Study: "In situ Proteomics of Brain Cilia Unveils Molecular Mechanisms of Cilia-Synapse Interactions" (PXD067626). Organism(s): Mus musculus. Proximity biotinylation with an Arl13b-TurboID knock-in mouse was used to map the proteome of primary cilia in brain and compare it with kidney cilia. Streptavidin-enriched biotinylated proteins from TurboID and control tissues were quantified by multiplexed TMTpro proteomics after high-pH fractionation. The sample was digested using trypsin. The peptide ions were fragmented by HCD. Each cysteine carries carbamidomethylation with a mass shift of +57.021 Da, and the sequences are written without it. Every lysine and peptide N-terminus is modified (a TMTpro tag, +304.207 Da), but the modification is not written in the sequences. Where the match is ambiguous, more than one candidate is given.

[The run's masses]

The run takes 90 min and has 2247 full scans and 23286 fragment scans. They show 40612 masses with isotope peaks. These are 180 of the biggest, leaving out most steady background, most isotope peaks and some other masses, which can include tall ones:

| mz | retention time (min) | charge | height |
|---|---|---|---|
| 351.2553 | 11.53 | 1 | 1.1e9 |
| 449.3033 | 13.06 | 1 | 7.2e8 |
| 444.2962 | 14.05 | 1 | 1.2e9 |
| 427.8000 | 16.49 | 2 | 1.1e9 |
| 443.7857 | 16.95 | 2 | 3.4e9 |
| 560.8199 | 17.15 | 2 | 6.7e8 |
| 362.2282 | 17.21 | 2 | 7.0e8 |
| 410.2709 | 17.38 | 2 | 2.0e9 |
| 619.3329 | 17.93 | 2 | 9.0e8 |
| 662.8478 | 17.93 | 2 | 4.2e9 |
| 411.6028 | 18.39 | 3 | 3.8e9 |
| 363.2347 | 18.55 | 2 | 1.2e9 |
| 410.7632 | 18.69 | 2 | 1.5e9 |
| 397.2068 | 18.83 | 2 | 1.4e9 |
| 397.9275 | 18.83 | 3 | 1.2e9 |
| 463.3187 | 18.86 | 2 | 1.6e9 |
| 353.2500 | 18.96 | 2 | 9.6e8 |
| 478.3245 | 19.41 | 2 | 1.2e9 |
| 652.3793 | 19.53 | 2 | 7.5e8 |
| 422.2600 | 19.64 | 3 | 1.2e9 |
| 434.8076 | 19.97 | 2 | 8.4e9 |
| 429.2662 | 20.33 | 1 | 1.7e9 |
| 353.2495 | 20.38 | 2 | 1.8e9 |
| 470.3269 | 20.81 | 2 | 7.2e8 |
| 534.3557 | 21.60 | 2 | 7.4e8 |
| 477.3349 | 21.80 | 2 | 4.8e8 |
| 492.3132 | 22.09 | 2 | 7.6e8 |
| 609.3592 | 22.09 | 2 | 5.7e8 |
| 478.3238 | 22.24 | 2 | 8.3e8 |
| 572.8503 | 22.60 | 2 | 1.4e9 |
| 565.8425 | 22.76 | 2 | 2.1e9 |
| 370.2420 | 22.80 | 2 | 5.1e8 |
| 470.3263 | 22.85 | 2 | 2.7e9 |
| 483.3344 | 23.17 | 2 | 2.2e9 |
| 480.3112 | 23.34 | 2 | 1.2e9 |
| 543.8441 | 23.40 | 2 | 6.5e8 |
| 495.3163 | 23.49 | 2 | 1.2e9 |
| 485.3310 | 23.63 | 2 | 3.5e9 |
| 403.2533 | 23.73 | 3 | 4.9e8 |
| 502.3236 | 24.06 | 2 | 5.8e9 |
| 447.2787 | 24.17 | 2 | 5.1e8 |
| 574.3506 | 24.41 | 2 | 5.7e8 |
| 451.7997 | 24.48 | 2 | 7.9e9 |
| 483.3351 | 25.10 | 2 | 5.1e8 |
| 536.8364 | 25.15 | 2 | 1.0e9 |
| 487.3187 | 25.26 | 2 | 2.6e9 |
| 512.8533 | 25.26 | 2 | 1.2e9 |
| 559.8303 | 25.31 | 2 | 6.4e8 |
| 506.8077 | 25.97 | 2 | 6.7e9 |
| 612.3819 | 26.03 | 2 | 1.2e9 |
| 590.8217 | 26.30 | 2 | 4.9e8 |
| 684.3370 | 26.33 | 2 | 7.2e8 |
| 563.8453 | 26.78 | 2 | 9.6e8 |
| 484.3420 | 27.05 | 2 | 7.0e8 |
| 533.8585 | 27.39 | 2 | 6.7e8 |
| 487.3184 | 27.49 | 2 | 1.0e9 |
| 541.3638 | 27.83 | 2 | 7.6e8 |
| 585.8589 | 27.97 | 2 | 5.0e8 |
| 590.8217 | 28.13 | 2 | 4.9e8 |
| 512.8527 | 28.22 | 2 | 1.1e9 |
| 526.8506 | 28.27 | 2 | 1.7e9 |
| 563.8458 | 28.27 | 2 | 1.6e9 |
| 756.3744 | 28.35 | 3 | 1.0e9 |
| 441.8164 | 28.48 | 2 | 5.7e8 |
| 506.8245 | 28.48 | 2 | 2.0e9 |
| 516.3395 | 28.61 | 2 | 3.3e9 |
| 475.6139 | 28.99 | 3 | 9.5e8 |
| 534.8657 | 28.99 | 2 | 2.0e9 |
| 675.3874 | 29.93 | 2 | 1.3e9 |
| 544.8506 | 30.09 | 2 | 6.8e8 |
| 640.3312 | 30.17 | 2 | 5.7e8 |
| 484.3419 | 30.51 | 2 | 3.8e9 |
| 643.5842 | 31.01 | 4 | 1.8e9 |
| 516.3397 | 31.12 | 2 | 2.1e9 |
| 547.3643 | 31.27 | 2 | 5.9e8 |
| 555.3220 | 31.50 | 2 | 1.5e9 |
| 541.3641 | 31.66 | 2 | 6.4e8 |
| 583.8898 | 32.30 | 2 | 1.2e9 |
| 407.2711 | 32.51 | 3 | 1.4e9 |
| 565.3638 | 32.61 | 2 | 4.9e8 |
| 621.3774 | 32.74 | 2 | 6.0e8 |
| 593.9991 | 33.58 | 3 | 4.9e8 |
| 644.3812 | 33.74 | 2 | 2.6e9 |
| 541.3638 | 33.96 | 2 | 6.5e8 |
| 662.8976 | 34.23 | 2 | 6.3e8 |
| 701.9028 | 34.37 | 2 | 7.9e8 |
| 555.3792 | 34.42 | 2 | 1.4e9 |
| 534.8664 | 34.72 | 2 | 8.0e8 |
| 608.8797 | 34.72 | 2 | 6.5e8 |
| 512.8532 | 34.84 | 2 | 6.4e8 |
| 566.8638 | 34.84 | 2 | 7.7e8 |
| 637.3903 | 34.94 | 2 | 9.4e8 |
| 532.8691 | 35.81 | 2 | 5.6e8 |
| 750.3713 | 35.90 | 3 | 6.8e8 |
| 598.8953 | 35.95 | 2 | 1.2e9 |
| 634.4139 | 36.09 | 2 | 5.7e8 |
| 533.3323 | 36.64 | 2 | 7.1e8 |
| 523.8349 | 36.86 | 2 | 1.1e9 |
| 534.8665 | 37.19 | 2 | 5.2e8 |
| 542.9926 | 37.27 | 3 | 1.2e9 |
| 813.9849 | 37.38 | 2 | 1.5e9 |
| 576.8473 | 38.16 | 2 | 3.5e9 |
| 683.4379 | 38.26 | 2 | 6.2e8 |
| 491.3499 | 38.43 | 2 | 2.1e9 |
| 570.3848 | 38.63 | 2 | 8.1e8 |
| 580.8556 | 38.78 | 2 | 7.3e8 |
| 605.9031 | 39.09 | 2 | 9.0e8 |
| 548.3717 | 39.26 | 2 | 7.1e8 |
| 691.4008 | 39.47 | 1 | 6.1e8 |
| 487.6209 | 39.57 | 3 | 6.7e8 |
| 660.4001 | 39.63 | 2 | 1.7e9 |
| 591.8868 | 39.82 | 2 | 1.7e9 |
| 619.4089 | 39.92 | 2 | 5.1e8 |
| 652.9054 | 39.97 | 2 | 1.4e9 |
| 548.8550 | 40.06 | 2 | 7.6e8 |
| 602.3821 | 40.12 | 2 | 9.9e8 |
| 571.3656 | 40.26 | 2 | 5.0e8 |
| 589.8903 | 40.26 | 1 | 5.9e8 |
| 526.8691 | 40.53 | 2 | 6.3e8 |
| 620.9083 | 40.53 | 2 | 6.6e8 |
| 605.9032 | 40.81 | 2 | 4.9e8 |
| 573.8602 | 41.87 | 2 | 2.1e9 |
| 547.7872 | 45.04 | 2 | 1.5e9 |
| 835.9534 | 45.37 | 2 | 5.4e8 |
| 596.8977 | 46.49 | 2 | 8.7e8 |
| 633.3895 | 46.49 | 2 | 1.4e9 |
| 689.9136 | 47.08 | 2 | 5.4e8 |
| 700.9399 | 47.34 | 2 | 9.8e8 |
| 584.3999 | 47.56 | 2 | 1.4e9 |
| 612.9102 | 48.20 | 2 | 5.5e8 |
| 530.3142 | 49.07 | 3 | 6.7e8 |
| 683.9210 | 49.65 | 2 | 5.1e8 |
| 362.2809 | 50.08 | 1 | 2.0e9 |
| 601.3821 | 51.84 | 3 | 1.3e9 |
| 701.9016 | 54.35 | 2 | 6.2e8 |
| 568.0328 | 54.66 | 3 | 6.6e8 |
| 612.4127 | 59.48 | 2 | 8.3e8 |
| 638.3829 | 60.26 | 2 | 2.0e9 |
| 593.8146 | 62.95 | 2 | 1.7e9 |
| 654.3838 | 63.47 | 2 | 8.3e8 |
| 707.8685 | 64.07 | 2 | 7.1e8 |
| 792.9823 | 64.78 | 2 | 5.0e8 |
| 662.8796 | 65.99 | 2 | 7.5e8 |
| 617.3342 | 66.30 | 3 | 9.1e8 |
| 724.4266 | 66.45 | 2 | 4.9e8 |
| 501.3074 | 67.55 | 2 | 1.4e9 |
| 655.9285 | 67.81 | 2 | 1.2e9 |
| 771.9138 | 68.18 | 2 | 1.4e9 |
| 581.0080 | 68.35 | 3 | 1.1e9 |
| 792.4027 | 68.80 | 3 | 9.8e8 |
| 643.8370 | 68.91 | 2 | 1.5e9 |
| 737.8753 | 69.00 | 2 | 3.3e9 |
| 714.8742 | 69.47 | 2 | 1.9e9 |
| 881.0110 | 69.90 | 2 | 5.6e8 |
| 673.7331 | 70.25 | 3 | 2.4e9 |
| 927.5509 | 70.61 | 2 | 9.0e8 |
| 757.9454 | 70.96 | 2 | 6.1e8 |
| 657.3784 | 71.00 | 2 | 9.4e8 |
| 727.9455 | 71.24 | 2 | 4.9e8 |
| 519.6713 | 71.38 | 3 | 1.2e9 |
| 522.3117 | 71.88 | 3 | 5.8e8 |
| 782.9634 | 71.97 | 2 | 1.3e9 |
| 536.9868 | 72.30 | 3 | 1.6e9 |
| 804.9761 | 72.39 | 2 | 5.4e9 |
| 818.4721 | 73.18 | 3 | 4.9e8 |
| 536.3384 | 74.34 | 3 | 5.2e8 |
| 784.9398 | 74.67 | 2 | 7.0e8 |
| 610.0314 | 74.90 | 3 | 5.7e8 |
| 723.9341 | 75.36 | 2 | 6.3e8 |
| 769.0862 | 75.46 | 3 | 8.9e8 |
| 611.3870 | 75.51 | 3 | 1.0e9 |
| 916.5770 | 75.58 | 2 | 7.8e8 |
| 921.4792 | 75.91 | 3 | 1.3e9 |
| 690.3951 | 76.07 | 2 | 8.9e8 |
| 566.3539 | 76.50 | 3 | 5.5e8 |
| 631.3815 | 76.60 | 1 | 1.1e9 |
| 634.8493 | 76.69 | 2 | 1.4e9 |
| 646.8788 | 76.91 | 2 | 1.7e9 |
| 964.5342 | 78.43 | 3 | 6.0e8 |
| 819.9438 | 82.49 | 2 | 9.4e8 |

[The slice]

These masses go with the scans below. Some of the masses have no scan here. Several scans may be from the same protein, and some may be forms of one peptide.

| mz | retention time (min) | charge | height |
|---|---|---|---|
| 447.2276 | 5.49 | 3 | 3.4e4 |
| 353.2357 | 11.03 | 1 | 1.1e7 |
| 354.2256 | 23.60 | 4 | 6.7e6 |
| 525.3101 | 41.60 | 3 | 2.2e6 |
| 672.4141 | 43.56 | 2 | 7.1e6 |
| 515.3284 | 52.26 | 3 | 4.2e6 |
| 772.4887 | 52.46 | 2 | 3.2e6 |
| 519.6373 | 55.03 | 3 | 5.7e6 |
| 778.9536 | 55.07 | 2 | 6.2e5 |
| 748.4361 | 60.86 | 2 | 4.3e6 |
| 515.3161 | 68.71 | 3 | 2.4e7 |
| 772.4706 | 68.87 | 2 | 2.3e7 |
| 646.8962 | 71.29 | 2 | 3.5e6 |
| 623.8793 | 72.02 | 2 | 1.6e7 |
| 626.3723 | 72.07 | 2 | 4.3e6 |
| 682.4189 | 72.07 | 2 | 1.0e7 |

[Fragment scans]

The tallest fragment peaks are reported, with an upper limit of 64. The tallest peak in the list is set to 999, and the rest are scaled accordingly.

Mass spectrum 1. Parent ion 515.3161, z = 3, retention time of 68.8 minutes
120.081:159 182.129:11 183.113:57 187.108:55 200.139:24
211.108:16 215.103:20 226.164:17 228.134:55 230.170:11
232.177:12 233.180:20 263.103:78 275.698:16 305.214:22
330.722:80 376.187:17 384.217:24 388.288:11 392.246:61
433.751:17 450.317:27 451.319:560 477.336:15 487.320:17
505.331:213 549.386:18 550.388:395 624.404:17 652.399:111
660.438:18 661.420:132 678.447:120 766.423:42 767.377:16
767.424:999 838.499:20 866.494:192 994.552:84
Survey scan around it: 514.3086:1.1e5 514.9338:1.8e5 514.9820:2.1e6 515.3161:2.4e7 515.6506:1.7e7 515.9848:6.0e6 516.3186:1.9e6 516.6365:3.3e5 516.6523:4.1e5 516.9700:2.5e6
Peak identities: [(120.081, "imm. F"), (187.108, "int(DV-CO)"), (200.139, "int(VQ-CO)"), (215.103, "int(DV)"), (226.164, "y1++"), (228.134, "int(VQ)"), (263.103, "int(FD)"), (275.698, "y2++"), (305.214, "tag ion"), (376.187, "int(LFD)"), (392.246, "b1"), (451.319, "y1"), (477.336, "a2"), (487.320, "b2-H2O"), (505.331, "b2"), (550.388, "y2"), (624.404, "a3"), (652.399, "b3"), (660.438, "y3-H2O"), (661.420, "y3-NH3"), (678.447, "y3"), (767.424, "b4"), (838.499, "a5"), (866.494, "b5"), (994.552, "b6")]
First choice: SLFDVQVK [99%]
Protein: Glycogen phosphorylase, muscle form (Pygm, Q9WUB3)

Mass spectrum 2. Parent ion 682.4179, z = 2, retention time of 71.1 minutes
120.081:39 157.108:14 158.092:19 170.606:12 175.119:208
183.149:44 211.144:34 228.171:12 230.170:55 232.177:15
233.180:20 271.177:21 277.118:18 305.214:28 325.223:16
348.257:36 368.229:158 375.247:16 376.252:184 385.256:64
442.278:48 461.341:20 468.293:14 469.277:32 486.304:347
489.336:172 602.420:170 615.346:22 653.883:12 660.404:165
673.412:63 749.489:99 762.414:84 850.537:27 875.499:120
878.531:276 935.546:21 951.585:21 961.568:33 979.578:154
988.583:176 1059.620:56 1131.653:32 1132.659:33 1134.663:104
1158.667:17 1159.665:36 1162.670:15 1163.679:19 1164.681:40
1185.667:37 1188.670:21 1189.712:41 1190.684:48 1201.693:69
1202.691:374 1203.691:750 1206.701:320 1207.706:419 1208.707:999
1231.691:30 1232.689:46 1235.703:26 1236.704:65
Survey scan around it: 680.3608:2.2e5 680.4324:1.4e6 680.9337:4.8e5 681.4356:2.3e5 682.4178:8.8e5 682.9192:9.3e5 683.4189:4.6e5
Peak identities: [(120.081, "imm. F"), (157.108, "y1-H2O"), (158.092, "y1-NH3"), (175.119, "y1"), (271.177, "y2-NH3"), (305.214, "tag ion"), (348.257, "a1"), (368.229, "y3-NH3"), (376.252, "b1"), (385.256, "y3"), (461.341, "a2"), (468.293, "y4-H2O"), (469.277, "y4-NH3"), (486.304, "y4"), (489.336, "b2"), (602.420, "b3"), (615.346, "y5"), (673.412, "parent-H2O++"), (749.489, "b4"), (762.414, "y6"), (850.537, "a5"), (875.499, "y7"), (878.531, "b5"), (951.585, "a6"), (961.568, "b6-H2O"), (979.578, "b6"), (988.583, "y8"), (1189.712, "b8")]
First choice: AIIFETPLR [99%]
Protein: Eukaryotic translation initiation factor 4 gamma 1 (Eif4g1, Q6NZJ6)

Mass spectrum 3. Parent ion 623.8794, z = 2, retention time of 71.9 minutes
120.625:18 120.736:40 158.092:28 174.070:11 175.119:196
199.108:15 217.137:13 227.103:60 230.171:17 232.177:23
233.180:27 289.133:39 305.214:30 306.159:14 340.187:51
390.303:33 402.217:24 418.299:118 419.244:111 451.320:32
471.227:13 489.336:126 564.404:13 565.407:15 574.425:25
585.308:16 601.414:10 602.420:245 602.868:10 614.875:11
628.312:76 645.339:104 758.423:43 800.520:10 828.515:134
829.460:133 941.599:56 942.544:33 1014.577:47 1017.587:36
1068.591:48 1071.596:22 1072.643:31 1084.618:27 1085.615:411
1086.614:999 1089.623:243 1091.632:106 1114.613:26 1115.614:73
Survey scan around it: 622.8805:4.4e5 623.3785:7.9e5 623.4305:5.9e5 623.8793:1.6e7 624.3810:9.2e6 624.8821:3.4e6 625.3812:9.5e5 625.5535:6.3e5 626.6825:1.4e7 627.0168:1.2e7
Peak identities: [(158.092, "y1-NH3"), (175.119, "y1"), (289.133, "y2-NH3"), (305.214, "tag ion"), (306.159, "y2"), (340.187, "int(IPE)"), (390.303, "a1"), (402.217, "y3-NH3"), (418.299, "b1"), (419.244, "y3"), (471.227, "int(PELM)"), (489.336, "b2"), (574.425, "a3"), (602.420, "b3"), (614.875, "parent-H2O++"), (628.312, "y5-NH3"), (645.339, "y5"), (758.423, "y6"), (800.520, "a5"), (828.515, "b5"), (829.460, "y7"), (941.599, "b6"), (1072.643, "b7")]
First choice: LAIPELMR [99%]
Protein: Glycogen phosphorylase, muscle form (Pygm, Q9WUB3) (or a close relative)

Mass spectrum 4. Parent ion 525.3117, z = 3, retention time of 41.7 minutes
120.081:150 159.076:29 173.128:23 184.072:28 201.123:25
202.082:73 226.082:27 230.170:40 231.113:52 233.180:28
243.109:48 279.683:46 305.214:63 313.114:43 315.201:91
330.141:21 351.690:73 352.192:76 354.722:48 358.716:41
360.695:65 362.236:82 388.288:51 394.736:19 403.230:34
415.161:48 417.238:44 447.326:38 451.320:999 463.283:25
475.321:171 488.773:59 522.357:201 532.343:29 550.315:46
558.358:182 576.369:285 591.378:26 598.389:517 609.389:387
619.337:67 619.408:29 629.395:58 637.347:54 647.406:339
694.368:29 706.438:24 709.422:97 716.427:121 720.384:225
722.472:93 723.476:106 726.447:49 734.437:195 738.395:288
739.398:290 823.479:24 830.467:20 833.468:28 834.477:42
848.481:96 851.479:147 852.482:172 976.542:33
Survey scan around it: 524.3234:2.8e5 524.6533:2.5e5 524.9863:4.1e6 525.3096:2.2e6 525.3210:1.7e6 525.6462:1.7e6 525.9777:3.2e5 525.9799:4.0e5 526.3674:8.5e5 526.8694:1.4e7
Peak identities: [(120.081, "imm. F"), (159.076, "int(AS)"), (184.072, "int(SN-H2O)"), (202.082, "int(SN)"), (243.109, "int(NQ)"), (305.214, "tag ion"), (330.141, "int(SNQ)"), (362.236, "b1"), (447.326, "a2"), (451.320, "y1"), (475.321, "b2"), (558.358, "b3-H2O"), (576.369, "b3"), (598.389, "y2"), (619.408, "a4"), (629.395, "b4-H2O"), (647.406, "b4"), (706.438, "a5"), (709.422, "y3-NH3"), (716.427, "b5-H2O"), (726.447, "y3"), (734.437, "b5"), (830.467, "b6-H2O"), (848.481, "b6"), (976.542, "b7")]
First choice: GLTASNQFK [99%]
Protein: FERM, ARHGEF and pleckstrin domain-containing protein 1 (Farp1, F8VPU2)
Likely interfering peptide: GTSSTILSAK [z=3] - b2 463.283, y2 522.357, b3 550.315, y3 609.389, b4 637.347, y4 722.472, b5 738.395, b6 851.479

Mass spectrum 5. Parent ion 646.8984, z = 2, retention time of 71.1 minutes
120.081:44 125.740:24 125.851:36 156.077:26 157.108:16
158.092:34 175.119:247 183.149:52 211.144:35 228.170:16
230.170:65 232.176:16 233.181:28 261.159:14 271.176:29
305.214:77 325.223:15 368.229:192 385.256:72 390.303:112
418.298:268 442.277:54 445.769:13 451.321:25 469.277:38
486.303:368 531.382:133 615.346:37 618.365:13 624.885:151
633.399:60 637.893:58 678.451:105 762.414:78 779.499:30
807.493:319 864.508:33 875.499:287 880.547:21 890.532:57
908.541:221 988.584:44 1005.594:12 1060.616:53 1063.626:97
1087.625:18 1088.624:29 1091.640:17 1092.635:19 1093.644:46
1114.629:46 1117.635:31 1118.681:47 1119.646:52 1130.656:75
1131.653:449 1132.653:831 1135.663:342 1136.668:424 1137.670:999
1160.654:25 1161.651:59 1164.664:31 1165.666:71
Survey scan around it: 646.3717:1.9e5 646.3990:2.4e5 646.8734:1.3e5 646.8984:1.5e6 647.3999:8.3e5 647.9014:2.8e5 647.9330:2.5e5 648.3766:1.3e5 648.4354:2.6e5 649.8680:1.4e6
Relative to scan 2, the neutral mass is about 71.04 Da lighter. The peaks in common include that scan's y1, y3, y4, y5, y6 and y7. Shifted by that mass: scan 2's b2 to 418.298 (b1 here), b3 to 531.382 (b2 here), b4 to 678.451 (b3 here), b5 to 807.493 (b4 here), b6 to 908.541 (b5 here).
Peak identities: [(120.081, "imm. F"), (157.108, "y1-H2O"), (158.092, "y1-NH3"), (175.119, "y1"), (271.176, "y2-NH3"), (305.214, "tag ion"), (368.229, "y3-NH3"), (385.256, "y3"), (390.303, "a1"), (418.298, "b1"), (469.277, "y4-NH3"), (486.303, "y4"), (531.382, "b2"), (615.346, "y5"), (637.893, "parent-H2O++"), (678.451, "b3"), (762.414, "y6"), (779.499, "a4"), (807.493, "b4"), (875.499, "y7"), (880.547, "a5"), (890.532, "b5-H2O"), (908.541, "b5"), (1005.594, "b6"), (1118.681, "b7")]
First choice: IIFETPLR [99%]
Protein: Eukaryotic translation initiation factor 4 gamma 1 (Eif4g1, Q6NZJ6)

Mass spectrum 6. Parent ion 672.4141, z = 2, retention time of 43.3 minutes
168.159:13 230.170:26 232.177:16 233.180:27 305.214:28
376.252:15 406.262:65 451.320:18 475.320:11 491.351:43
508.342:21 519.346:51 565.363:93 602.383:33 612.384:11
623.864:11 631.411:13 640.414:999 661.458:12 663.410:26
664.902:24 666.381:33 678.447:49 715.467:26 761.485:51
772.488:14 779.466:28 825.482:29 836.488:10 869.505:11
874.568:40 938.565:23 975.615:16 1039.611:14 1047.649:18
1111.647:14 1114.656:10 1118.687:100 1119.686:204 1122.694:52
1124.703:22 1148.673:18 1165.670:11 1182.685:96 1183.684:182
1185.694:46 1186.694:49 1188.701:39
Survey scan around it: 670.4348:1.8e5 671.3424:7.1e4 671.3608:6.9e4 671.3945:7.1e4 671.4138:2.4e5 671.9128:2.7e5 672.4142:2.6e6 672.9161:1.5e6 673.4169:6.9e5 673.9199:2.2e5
Peak identities: [(305.214, "tag ion"), (406.262, "b1"), (451.320, "y1"), (491.351, "a2"), (508.342, "y2"), (519.346, "b2"), (565.363, "y3"), (602.383, "b3-CH4SO"), (640.414, "parent-CH4SO++"), (663.410, "parent-H2O++"), (666.381, "b3"), (678.447, "y4"), (715.467, "b4-CH4SO"), (761.485, "y5-CH4SO"), (772.488, "b5-CH4SO"), (779.466, "b4"), (825.482, "y5"), (836.488, "b5"), (874.568, "y6-CH4SO"), (938.565, "y6")]
First choice: TIM(ox)IGGK [99%]
Protein: Glycogen phosphorylase, muscle form (Pygm, Q9WUB3)

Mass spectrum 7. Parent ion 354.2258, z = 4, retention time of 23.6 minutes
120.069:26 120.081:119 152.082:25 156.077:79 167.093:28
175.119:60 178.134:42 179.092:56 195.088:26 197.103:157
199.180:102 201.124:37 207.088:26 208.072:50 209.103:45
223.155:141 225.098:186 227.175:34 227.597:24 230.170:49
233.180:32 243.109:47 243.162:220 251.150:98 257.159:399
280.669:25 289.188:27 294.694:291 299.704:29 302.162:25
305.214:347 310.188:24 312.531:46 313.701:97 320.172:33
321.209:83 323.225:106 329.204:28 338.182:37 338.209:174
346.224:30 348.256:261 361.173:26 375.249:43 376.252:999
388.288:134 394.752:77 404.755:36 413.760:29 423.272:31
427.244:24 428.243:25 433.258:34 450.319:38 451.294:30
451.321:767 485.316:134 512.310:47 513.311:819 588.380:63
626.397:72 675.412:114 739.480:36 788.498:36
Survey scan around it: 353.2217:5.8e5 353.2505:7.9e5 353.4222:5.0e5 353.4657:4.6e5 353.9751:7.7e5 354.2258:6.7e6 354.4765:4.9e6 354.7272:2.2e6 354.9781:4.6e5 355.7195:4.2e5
Peak identities: [(197.103, "int(SH-CO)"), (199.180, "int(IL-CO)"), (201.124, "int(LS)"), (207.088, "int(SH-H2O)"), (223.155, "int(HI-CO)"), (225.098, "int(SH)"), (227.175, "int(IL)"), (251.150, "int(HI)"), (257.159, "b2++"), (294.694, "y2++"), (305.214, "tag ion"), (313.701, "b3++"), (320.172, "int(LSH-H2O)"), (329.204, "y3-H2O++"), (338.182, "int(LSH)"), (338.209, "y3++"), (348.256, "a1"), (376.252, "b1"), (394.752, "y4++"), (404.755, "b5-H2O++"), (413.760, "b5++"), (451.294, "y5++"), (451.321, "y1"), (485.316, "a2"), (513.311, "b2"), (588.380, "y2"), (626.397, "b3"), (675.412, "y3"), (739.480, "b4"), (788.498, "y4")]
First choice: AHILSHK [99%]
Protein: FERM, ARHGEF and pleckstrin domain-containing protein 1 (Farp1, F8VPU2)

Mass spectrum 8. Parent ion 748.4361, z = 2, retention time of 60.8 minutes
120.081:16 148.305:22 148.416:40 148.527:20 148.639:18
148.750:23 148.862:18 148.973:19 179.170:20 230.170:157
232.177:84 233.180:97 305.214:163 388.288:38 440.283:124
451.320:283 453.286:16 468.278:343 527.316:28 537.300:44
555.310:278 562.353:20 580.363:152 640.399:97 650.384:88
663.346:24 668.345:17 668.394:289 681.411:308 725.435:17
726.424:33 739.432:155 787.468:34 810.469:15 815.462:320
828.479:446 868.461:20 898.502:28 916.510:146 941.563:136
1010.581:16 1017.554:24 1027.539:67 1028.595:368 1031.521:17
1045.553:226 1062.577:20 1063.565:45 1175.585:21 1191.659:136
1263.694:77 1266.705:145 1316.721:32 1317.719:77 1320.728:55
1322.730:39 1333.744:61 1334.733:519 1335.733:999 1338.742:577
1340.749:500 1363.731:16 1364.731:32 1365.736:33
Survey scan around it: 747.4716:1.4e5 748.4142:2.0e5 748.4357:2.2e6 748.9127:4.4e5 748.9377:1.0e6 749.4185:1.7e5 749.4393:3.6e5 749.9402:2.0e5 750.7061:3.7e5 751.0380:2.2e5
Peak identities: [(120.081, "imm. F"), (305.214, "tag ion"), (440.283, "a1"), (451.320, "y1"), (468.278, "b1"), (527.316, "a2"), (537.300, "b2-H2O"), (555.310, "b2"), (562.353, "y2-H2O"), (580.363, "y2"), (640.399, "a3"), (650.384, "b3-H2O"), (668.394, "b3"), (681.411, "y3"), (739.432, "parent-H2O++"), (787.468, "a4"), (810.469, "y4-H2O"), (815.462, "b4"), (828.479, "y4"), (898.502, "b5-H2O"), (916.510, "b5"), (941.563, "y5"), (1010.581, "y6-H2O"), (1017.554, "a6"), (1027.539, "b6-H2O"), (1028.595, "y6"), (1045.553, "b6")]
First choice: YSIFTEK [99%]
Protein: Cysteine protease ATG4B (Atg4b, Q8BGE6)

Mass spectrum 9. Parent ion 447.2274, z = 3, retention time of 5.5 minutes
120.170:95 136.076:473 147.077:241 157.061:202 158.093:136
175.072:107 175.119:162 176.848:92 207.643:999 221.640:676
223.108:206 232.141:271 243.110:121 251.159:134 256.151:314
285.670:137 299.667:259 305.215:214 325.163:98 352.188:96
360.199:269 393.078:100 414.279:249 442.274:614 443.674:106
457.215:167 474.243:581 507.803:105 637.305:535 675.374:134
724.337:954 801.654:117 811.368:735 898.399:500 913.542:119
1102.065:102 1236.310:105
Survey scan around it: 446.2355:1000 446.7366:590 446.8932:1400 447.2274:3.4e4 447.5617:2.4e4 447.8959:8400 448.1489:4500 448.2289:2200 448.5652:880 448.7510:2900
Peak identities: [(136.076, "imm. Y"), (147.077, "int(SS-CO)"), (157.061, "int(SS-H2O)"), (158.093, "y1-NH3"), (175.072, "int(SS)"), (175.119, "y1"), (221.640, "b1++"), (232.141, "y2"), (243.110, "int(NQ)"), (256.151, "b2-H2O++"), (299.667, "b3-H2O++"), (305.215, "tag ion"), (352.188, "b4++"), (360.199, "y3"), (414.279, "a1"), (442.274, "b1"), (457.215, "y4-NH3"), (474.243, "y4"), (637.305, "y5"), (724.337, "y6"), (811.368, "y7"), (898.399, "y8")]
First choice: HSSSYNQGR [99%]
Protein: Synaptoporin (Synpr, Q8BGN8)

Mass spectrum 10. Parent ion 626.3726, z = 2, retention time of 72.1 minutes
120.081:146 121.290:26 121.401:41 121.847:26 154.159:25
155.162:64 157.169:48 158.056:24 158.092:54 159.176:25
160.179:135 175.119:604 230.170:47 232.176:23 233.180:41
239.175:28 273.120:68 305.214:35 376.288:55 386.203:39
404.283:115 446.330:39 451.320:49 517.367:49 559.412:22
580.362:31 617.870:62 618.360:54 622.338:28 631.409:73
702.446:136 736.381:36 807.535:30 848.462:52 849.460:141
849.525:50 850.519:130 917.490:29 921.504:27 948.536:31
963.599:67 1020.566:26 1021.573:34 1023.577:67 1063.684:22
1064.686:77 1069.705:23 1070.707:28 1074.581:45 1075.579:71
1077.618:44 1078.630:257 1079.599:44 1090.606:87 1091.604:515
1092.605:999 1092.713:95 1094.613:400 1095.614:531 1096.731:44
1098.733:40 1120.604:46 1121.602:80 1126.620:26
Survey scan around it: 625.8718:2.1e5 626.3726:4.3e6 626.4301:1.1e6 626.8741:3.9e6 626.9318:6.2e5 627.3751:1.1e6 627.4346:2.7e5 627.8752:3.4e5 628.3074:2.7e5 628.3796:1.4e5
Peak identities: [(120.081, "imm. F"), (158.092, "y1-NH3"), (175.119, "y1"), (273.120, "y2-NH3"), (305.214, "tag ion"), (376.288, "a1"), (386.203, "y3-NH3"), (404.283, "b1"), (517.367, "b2"), (631.409, "b3"), (702.446, "b4"), (848.462, "y7"), (1077.618, "b7")]
First choice: VLNAFLDR [99%]
Protein: Cysteine protease ATG4B (Atg4b, Q8BGE6)

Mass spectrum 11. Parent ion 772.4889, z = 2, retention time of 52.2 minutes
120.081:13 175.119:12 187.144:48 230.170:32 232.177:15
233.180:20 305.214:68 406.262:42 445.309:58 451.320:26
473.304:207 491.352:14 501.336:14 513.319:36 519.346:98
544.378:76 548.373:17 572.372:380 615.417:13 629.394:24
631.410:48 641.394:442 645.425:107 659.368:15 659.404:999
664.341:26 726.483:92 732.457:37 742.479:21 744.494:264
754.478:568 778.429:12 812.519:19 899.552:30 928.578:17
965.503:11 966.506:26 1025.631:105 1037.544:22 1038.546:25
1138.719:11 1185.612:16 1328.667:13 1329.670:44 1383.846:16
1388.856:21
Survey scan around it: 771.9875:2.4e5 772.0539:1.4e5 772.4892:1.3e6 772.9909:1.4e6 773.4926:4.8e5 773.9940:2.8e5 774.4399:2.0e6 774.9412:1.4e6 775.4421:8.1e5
Peak identities: [(305.214, "tag ion"), (406.262, "b1"), (451.320, "y1"), (491.352, "a2"), (501.336, "b2-H2O"), (513.319, "y7++"), (519.346, "b2"), (548.373, "y2"), (645.425, "y3"), (732.457, "y4"), (812.519, "b5"), (899.552, "b6"), (928.578, "y6"), (1025.631, "y7"), (1138.719, "y8")]
First choice: TLPPVSPPK [90%]
Protein: Eukaryotic translation initiation factor 4 gamma 1 (Eif4g1, Q6NZJ6)

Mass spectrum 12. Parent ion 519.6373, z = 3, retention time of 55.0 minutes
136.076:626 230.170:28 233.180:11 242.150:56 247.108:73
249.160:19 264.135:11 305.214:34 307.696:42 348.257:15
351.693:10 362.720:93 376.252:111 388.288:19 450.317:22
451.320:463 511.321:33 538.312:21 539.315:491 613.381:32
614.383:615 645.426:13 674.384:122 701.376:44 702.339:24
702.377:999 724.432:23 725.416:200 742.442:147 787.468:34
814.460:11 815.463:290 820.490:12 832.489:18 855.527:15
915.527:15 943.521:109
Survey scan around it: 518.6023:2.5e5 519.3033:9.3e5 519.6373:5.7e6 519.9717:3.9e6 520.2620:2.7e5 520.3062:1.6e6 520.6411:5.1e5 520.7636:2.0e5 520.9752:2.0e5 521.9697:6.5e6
Peak identities: [(136.076, "imm. Y"), (242.150, "int(LQ)"), (305.214, "tag ion"), (307.696, "y2++"), (348.257, "a1"), (376.252, "b1"), (451.320, "y1"), (511.321, "a2"), (539.315, "b2"), (614.383, "y2"), (674.384, "a3"), (702.377, "b3"), (724.432, "y3-H2O"), (725.416, "y3-NH3"), (742.442, "y3"), (787.468, "a4"), (815.463, "b4"), (855.527, "y4"), (915.527, "a5"), (943.521, "b5")]
First choice: AYYLQYK [99%]
Protein: Superoxide dismutase [Mn], mitochondrial (Sod2, P09671)

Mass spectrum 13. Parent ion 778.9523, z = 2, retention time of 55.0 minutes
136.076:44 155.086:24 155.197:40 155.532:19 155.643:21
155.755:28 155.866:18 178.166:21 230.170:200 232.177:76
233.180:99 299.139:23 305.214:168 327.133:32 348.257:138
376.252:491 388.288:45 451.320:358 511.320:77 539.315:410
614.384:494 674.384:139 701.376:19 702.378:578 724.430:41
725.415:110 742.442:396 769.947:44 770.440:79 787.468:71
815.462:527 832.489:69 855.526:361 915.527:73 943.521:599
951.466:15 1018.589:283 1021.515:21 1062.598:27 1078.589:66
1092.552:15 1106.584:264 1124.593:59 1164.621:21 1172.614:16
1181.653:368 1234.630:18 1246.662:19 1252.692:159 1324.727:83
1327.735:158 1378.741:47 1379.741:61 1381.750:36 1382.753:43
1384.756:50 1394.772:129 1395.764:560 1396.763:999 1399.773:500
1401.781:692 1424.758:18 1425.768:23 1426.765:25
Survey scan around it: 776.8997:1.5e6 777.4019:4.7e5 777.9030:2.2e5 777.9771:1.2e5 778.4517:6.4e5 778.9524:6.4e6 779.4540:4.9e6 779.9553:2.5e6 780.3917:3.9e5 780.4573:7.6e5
Same neutral mass as scan 12, in a different charge state and at about the same time. The peaks in common include that scan's b2, b3, b4, b5, y1, y2, y3 and y4.
Peak identities: [(136.076, "imm. Y"), (299.139, "int(YY-CO)"), (305.214, "tag ion"), (327.133, "int(YY)"), (348.257, "a1"), (376.252, "b1"), (451.320, "y1"), (511.320, "a2"), (539.315, "b2"), (614.384, "y2"), (674.384, "a3"), (702.378, "b3"), (724.430, "y3-H2O"), (725.415, "y3-NH3"), (742.442, "y3"), (769.947, "parent-H2O++"), (770.440, "parent-NH3++"), (787.468, "a4"), (815.462, "b4"), (855.526, "y4"), (915.527, "a5"), (943.521, "b5"), (1018.589, "y5"), (1078.589, "a6"), (1106.584, "b6"), (1164.621, "y6-NH3"), (1181.653, "y6")]
First choice: AYYLQYK [99%]
Protein: Superoxide dismutase [Mn], mitochondrial (Sod2, P09671)

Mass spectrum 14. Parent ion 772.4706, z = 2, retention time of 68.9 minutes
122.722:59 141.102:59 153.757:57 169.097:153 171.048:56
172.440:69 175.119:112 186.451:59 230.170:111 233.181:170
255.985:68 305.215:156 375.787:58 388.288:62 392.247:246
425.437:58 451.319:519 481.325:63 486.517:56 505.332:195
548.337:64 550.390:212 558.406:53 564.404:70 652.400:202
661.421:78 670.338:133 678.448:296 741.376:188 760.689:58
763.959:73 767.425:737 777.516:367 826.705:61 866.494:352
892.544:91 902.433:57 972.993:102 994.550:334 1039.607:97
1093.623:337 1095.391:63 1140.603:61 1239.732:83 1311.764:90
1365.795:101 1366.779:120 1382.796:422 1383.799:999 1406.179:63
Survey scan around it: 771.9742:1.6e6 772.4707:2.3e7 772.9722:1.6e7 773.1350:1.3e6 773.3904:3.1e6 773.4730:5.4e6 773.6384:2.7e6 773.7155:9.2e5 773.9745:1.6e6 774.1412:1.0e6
Same neutral mass as scan 1, in a different charge state and at about the same time. Shared peaks include scan 1's b2, b3, b4, b5, b6, y1, y2 and y3.
Peak identities: [(305.215, "tag ion"), (392.247, "b1"), (451.319, "y1"), (505.332, "b2"), (550.390, "y2"), (652.400, "b3"), (661.421, "y3-NH3"), (678.448, "y3"), (763.959, "parent-NH3++"), (767.425, "b4"), (777.516, "y4"), (866.494, "b5"), (892.544, "y5"), (994.550, "b6"), (1039.607, "y6"), (1093.623, "b7")]
First choice: SLFDVQVK [99%]
Protein: Glycogen phosphorylase, muscle form (Pygm, Q9WUB3)

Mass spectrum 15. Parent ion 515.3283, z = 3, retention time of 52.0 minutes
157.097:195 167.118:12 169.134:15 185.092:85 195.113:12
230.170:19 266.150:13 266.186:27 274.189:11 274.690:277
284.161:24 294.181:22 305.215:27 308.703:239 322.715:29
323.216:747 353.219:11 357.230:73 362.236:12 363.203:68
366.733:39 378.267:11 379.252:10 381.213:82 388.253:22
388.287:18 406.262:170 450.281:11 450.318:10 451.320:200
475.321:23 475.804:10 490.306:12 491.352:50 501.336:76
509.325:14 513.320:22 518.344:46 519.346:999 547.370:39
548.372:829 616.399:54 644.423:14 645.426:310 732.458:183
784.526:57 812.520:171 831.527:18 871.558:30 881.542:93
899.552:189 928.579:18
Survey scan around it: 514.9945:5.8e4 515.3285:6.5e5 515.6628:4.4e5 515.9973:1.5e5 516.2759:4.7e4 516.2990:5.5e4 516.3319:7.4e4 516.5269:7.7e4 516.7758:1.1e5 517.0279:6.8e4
Same neutral mass as scan 11, at another charge and at about the same time. The peaks in common include that scan's b5, b6, y1, y2, y3, y4, y6 and y7++.
Peak identities: [(157.097, "int(SP-CO)"), (167.118, "int(PP-CO)"), (185.092, "int(SP)"), (195.113, "int(PP)"), (266.150, "int(PVS-H2O)"), (274.690, "y2++"), (284.161, "int(PVS)"), (294.181, "int(PPV)"), (305.215, "tag ion"), (323.216, "y3++"), (366.733, "y4++"), (378.267, "a1"), (381.213, "int(PPVS)"), (406.262, "b1"), (451.320, "y1"), (491.352, "a2"), (501.336, "b2-H2O"), (509.325, "parent-H2O+++"), (513.320, "y7++"), (519.346, "b2"), (548.372, "y2"), (616.399, "b3"), (645.426, "y3"), (732.458, "y4"), (784.526, "a5"), (812.520, "b5"), (831.527, "y5"), (871.558, "a6"), (881.542, "b6-H2O"), (899.552, "b6"), (928.579, "y6")]
First choice: TLPPVSPPK [99%]
Protein: Eukaryotic translation initiation factor 4 gamma 1 (Eif4g1, Q6NZJ6)

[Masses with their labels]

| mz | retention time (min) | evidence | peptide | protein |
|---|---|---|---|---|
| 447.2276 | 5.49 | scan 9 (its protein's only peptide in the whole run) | HSSSYNQGR | Synpr (rests on one peptide) |
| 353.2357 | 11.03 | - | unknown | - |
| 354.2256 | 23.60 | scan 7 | AHILSHK | Farp1 |
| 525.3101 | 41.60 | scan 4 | GLTASNQFK | Farp1 |
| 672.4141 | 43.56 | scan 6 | TIM(ox)IGGK | Pygm |
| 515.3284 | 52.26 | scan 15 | TLPPVSPPK | Eif4g1 |
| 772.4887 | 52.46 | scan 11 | TLPPVSPPK | Eif4g1 |
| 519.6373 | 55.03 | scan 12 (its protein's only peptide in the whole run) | AYYLQYK | Sod2 (rests on one peptide) |
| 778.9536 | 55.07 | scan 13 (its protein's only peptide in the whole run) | AYYLQYK | Sod2 (rests on one peptide) |
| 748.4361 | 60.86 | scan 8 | YSIFTEK | Atg4b |
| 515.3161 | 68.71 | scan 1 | SLFDVQVK | Pygm |
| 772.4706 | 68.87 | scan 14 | SLFDVQVK | Pygm |
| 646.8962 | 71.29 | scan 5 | IIFETPLR | Eif4g1 |
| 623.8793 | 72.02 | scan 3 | LAIPELMR | Pygm (or a close relative) |
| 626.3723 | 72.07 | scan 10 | VLNAFLDR | Atg4b |
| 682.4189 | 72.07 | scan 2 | AIIFETPLR | Eif4g1 |

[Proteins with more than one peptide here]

- Scans 1, 3, 6 and 14: 3 peptides of Glycogen phosphorylase, muscle form (Pygm, Q9WUB3). These scans cover residues 345-352, 562-569 and 603-609 of its 842 residues. 1 of the peptides could also come from a close relative.
- Scans 2, 5, 11 and 15: 3 peptides of Eukaryotic translation initiation factor 4 gamma 1 (Eif4g1, Q6NZJ6). These scans cover residues 1226-1234 and 1490-1498 of its 1600 residues.
- Scans 4 and 7: 2 peptides of FERM, ARHGEF and pleckstrin domain-containing protein 1 (Farp1, F8VPU2). These scans cover residues 795-803 and 1037-1043 of its 1048 residues.
- Scans 8 and 10: 2 peptides of Cysteine protease ATG4B (Atg4b, Q8BGE6). These scans cover residues 33-39 and 111-118 of its 393 residues.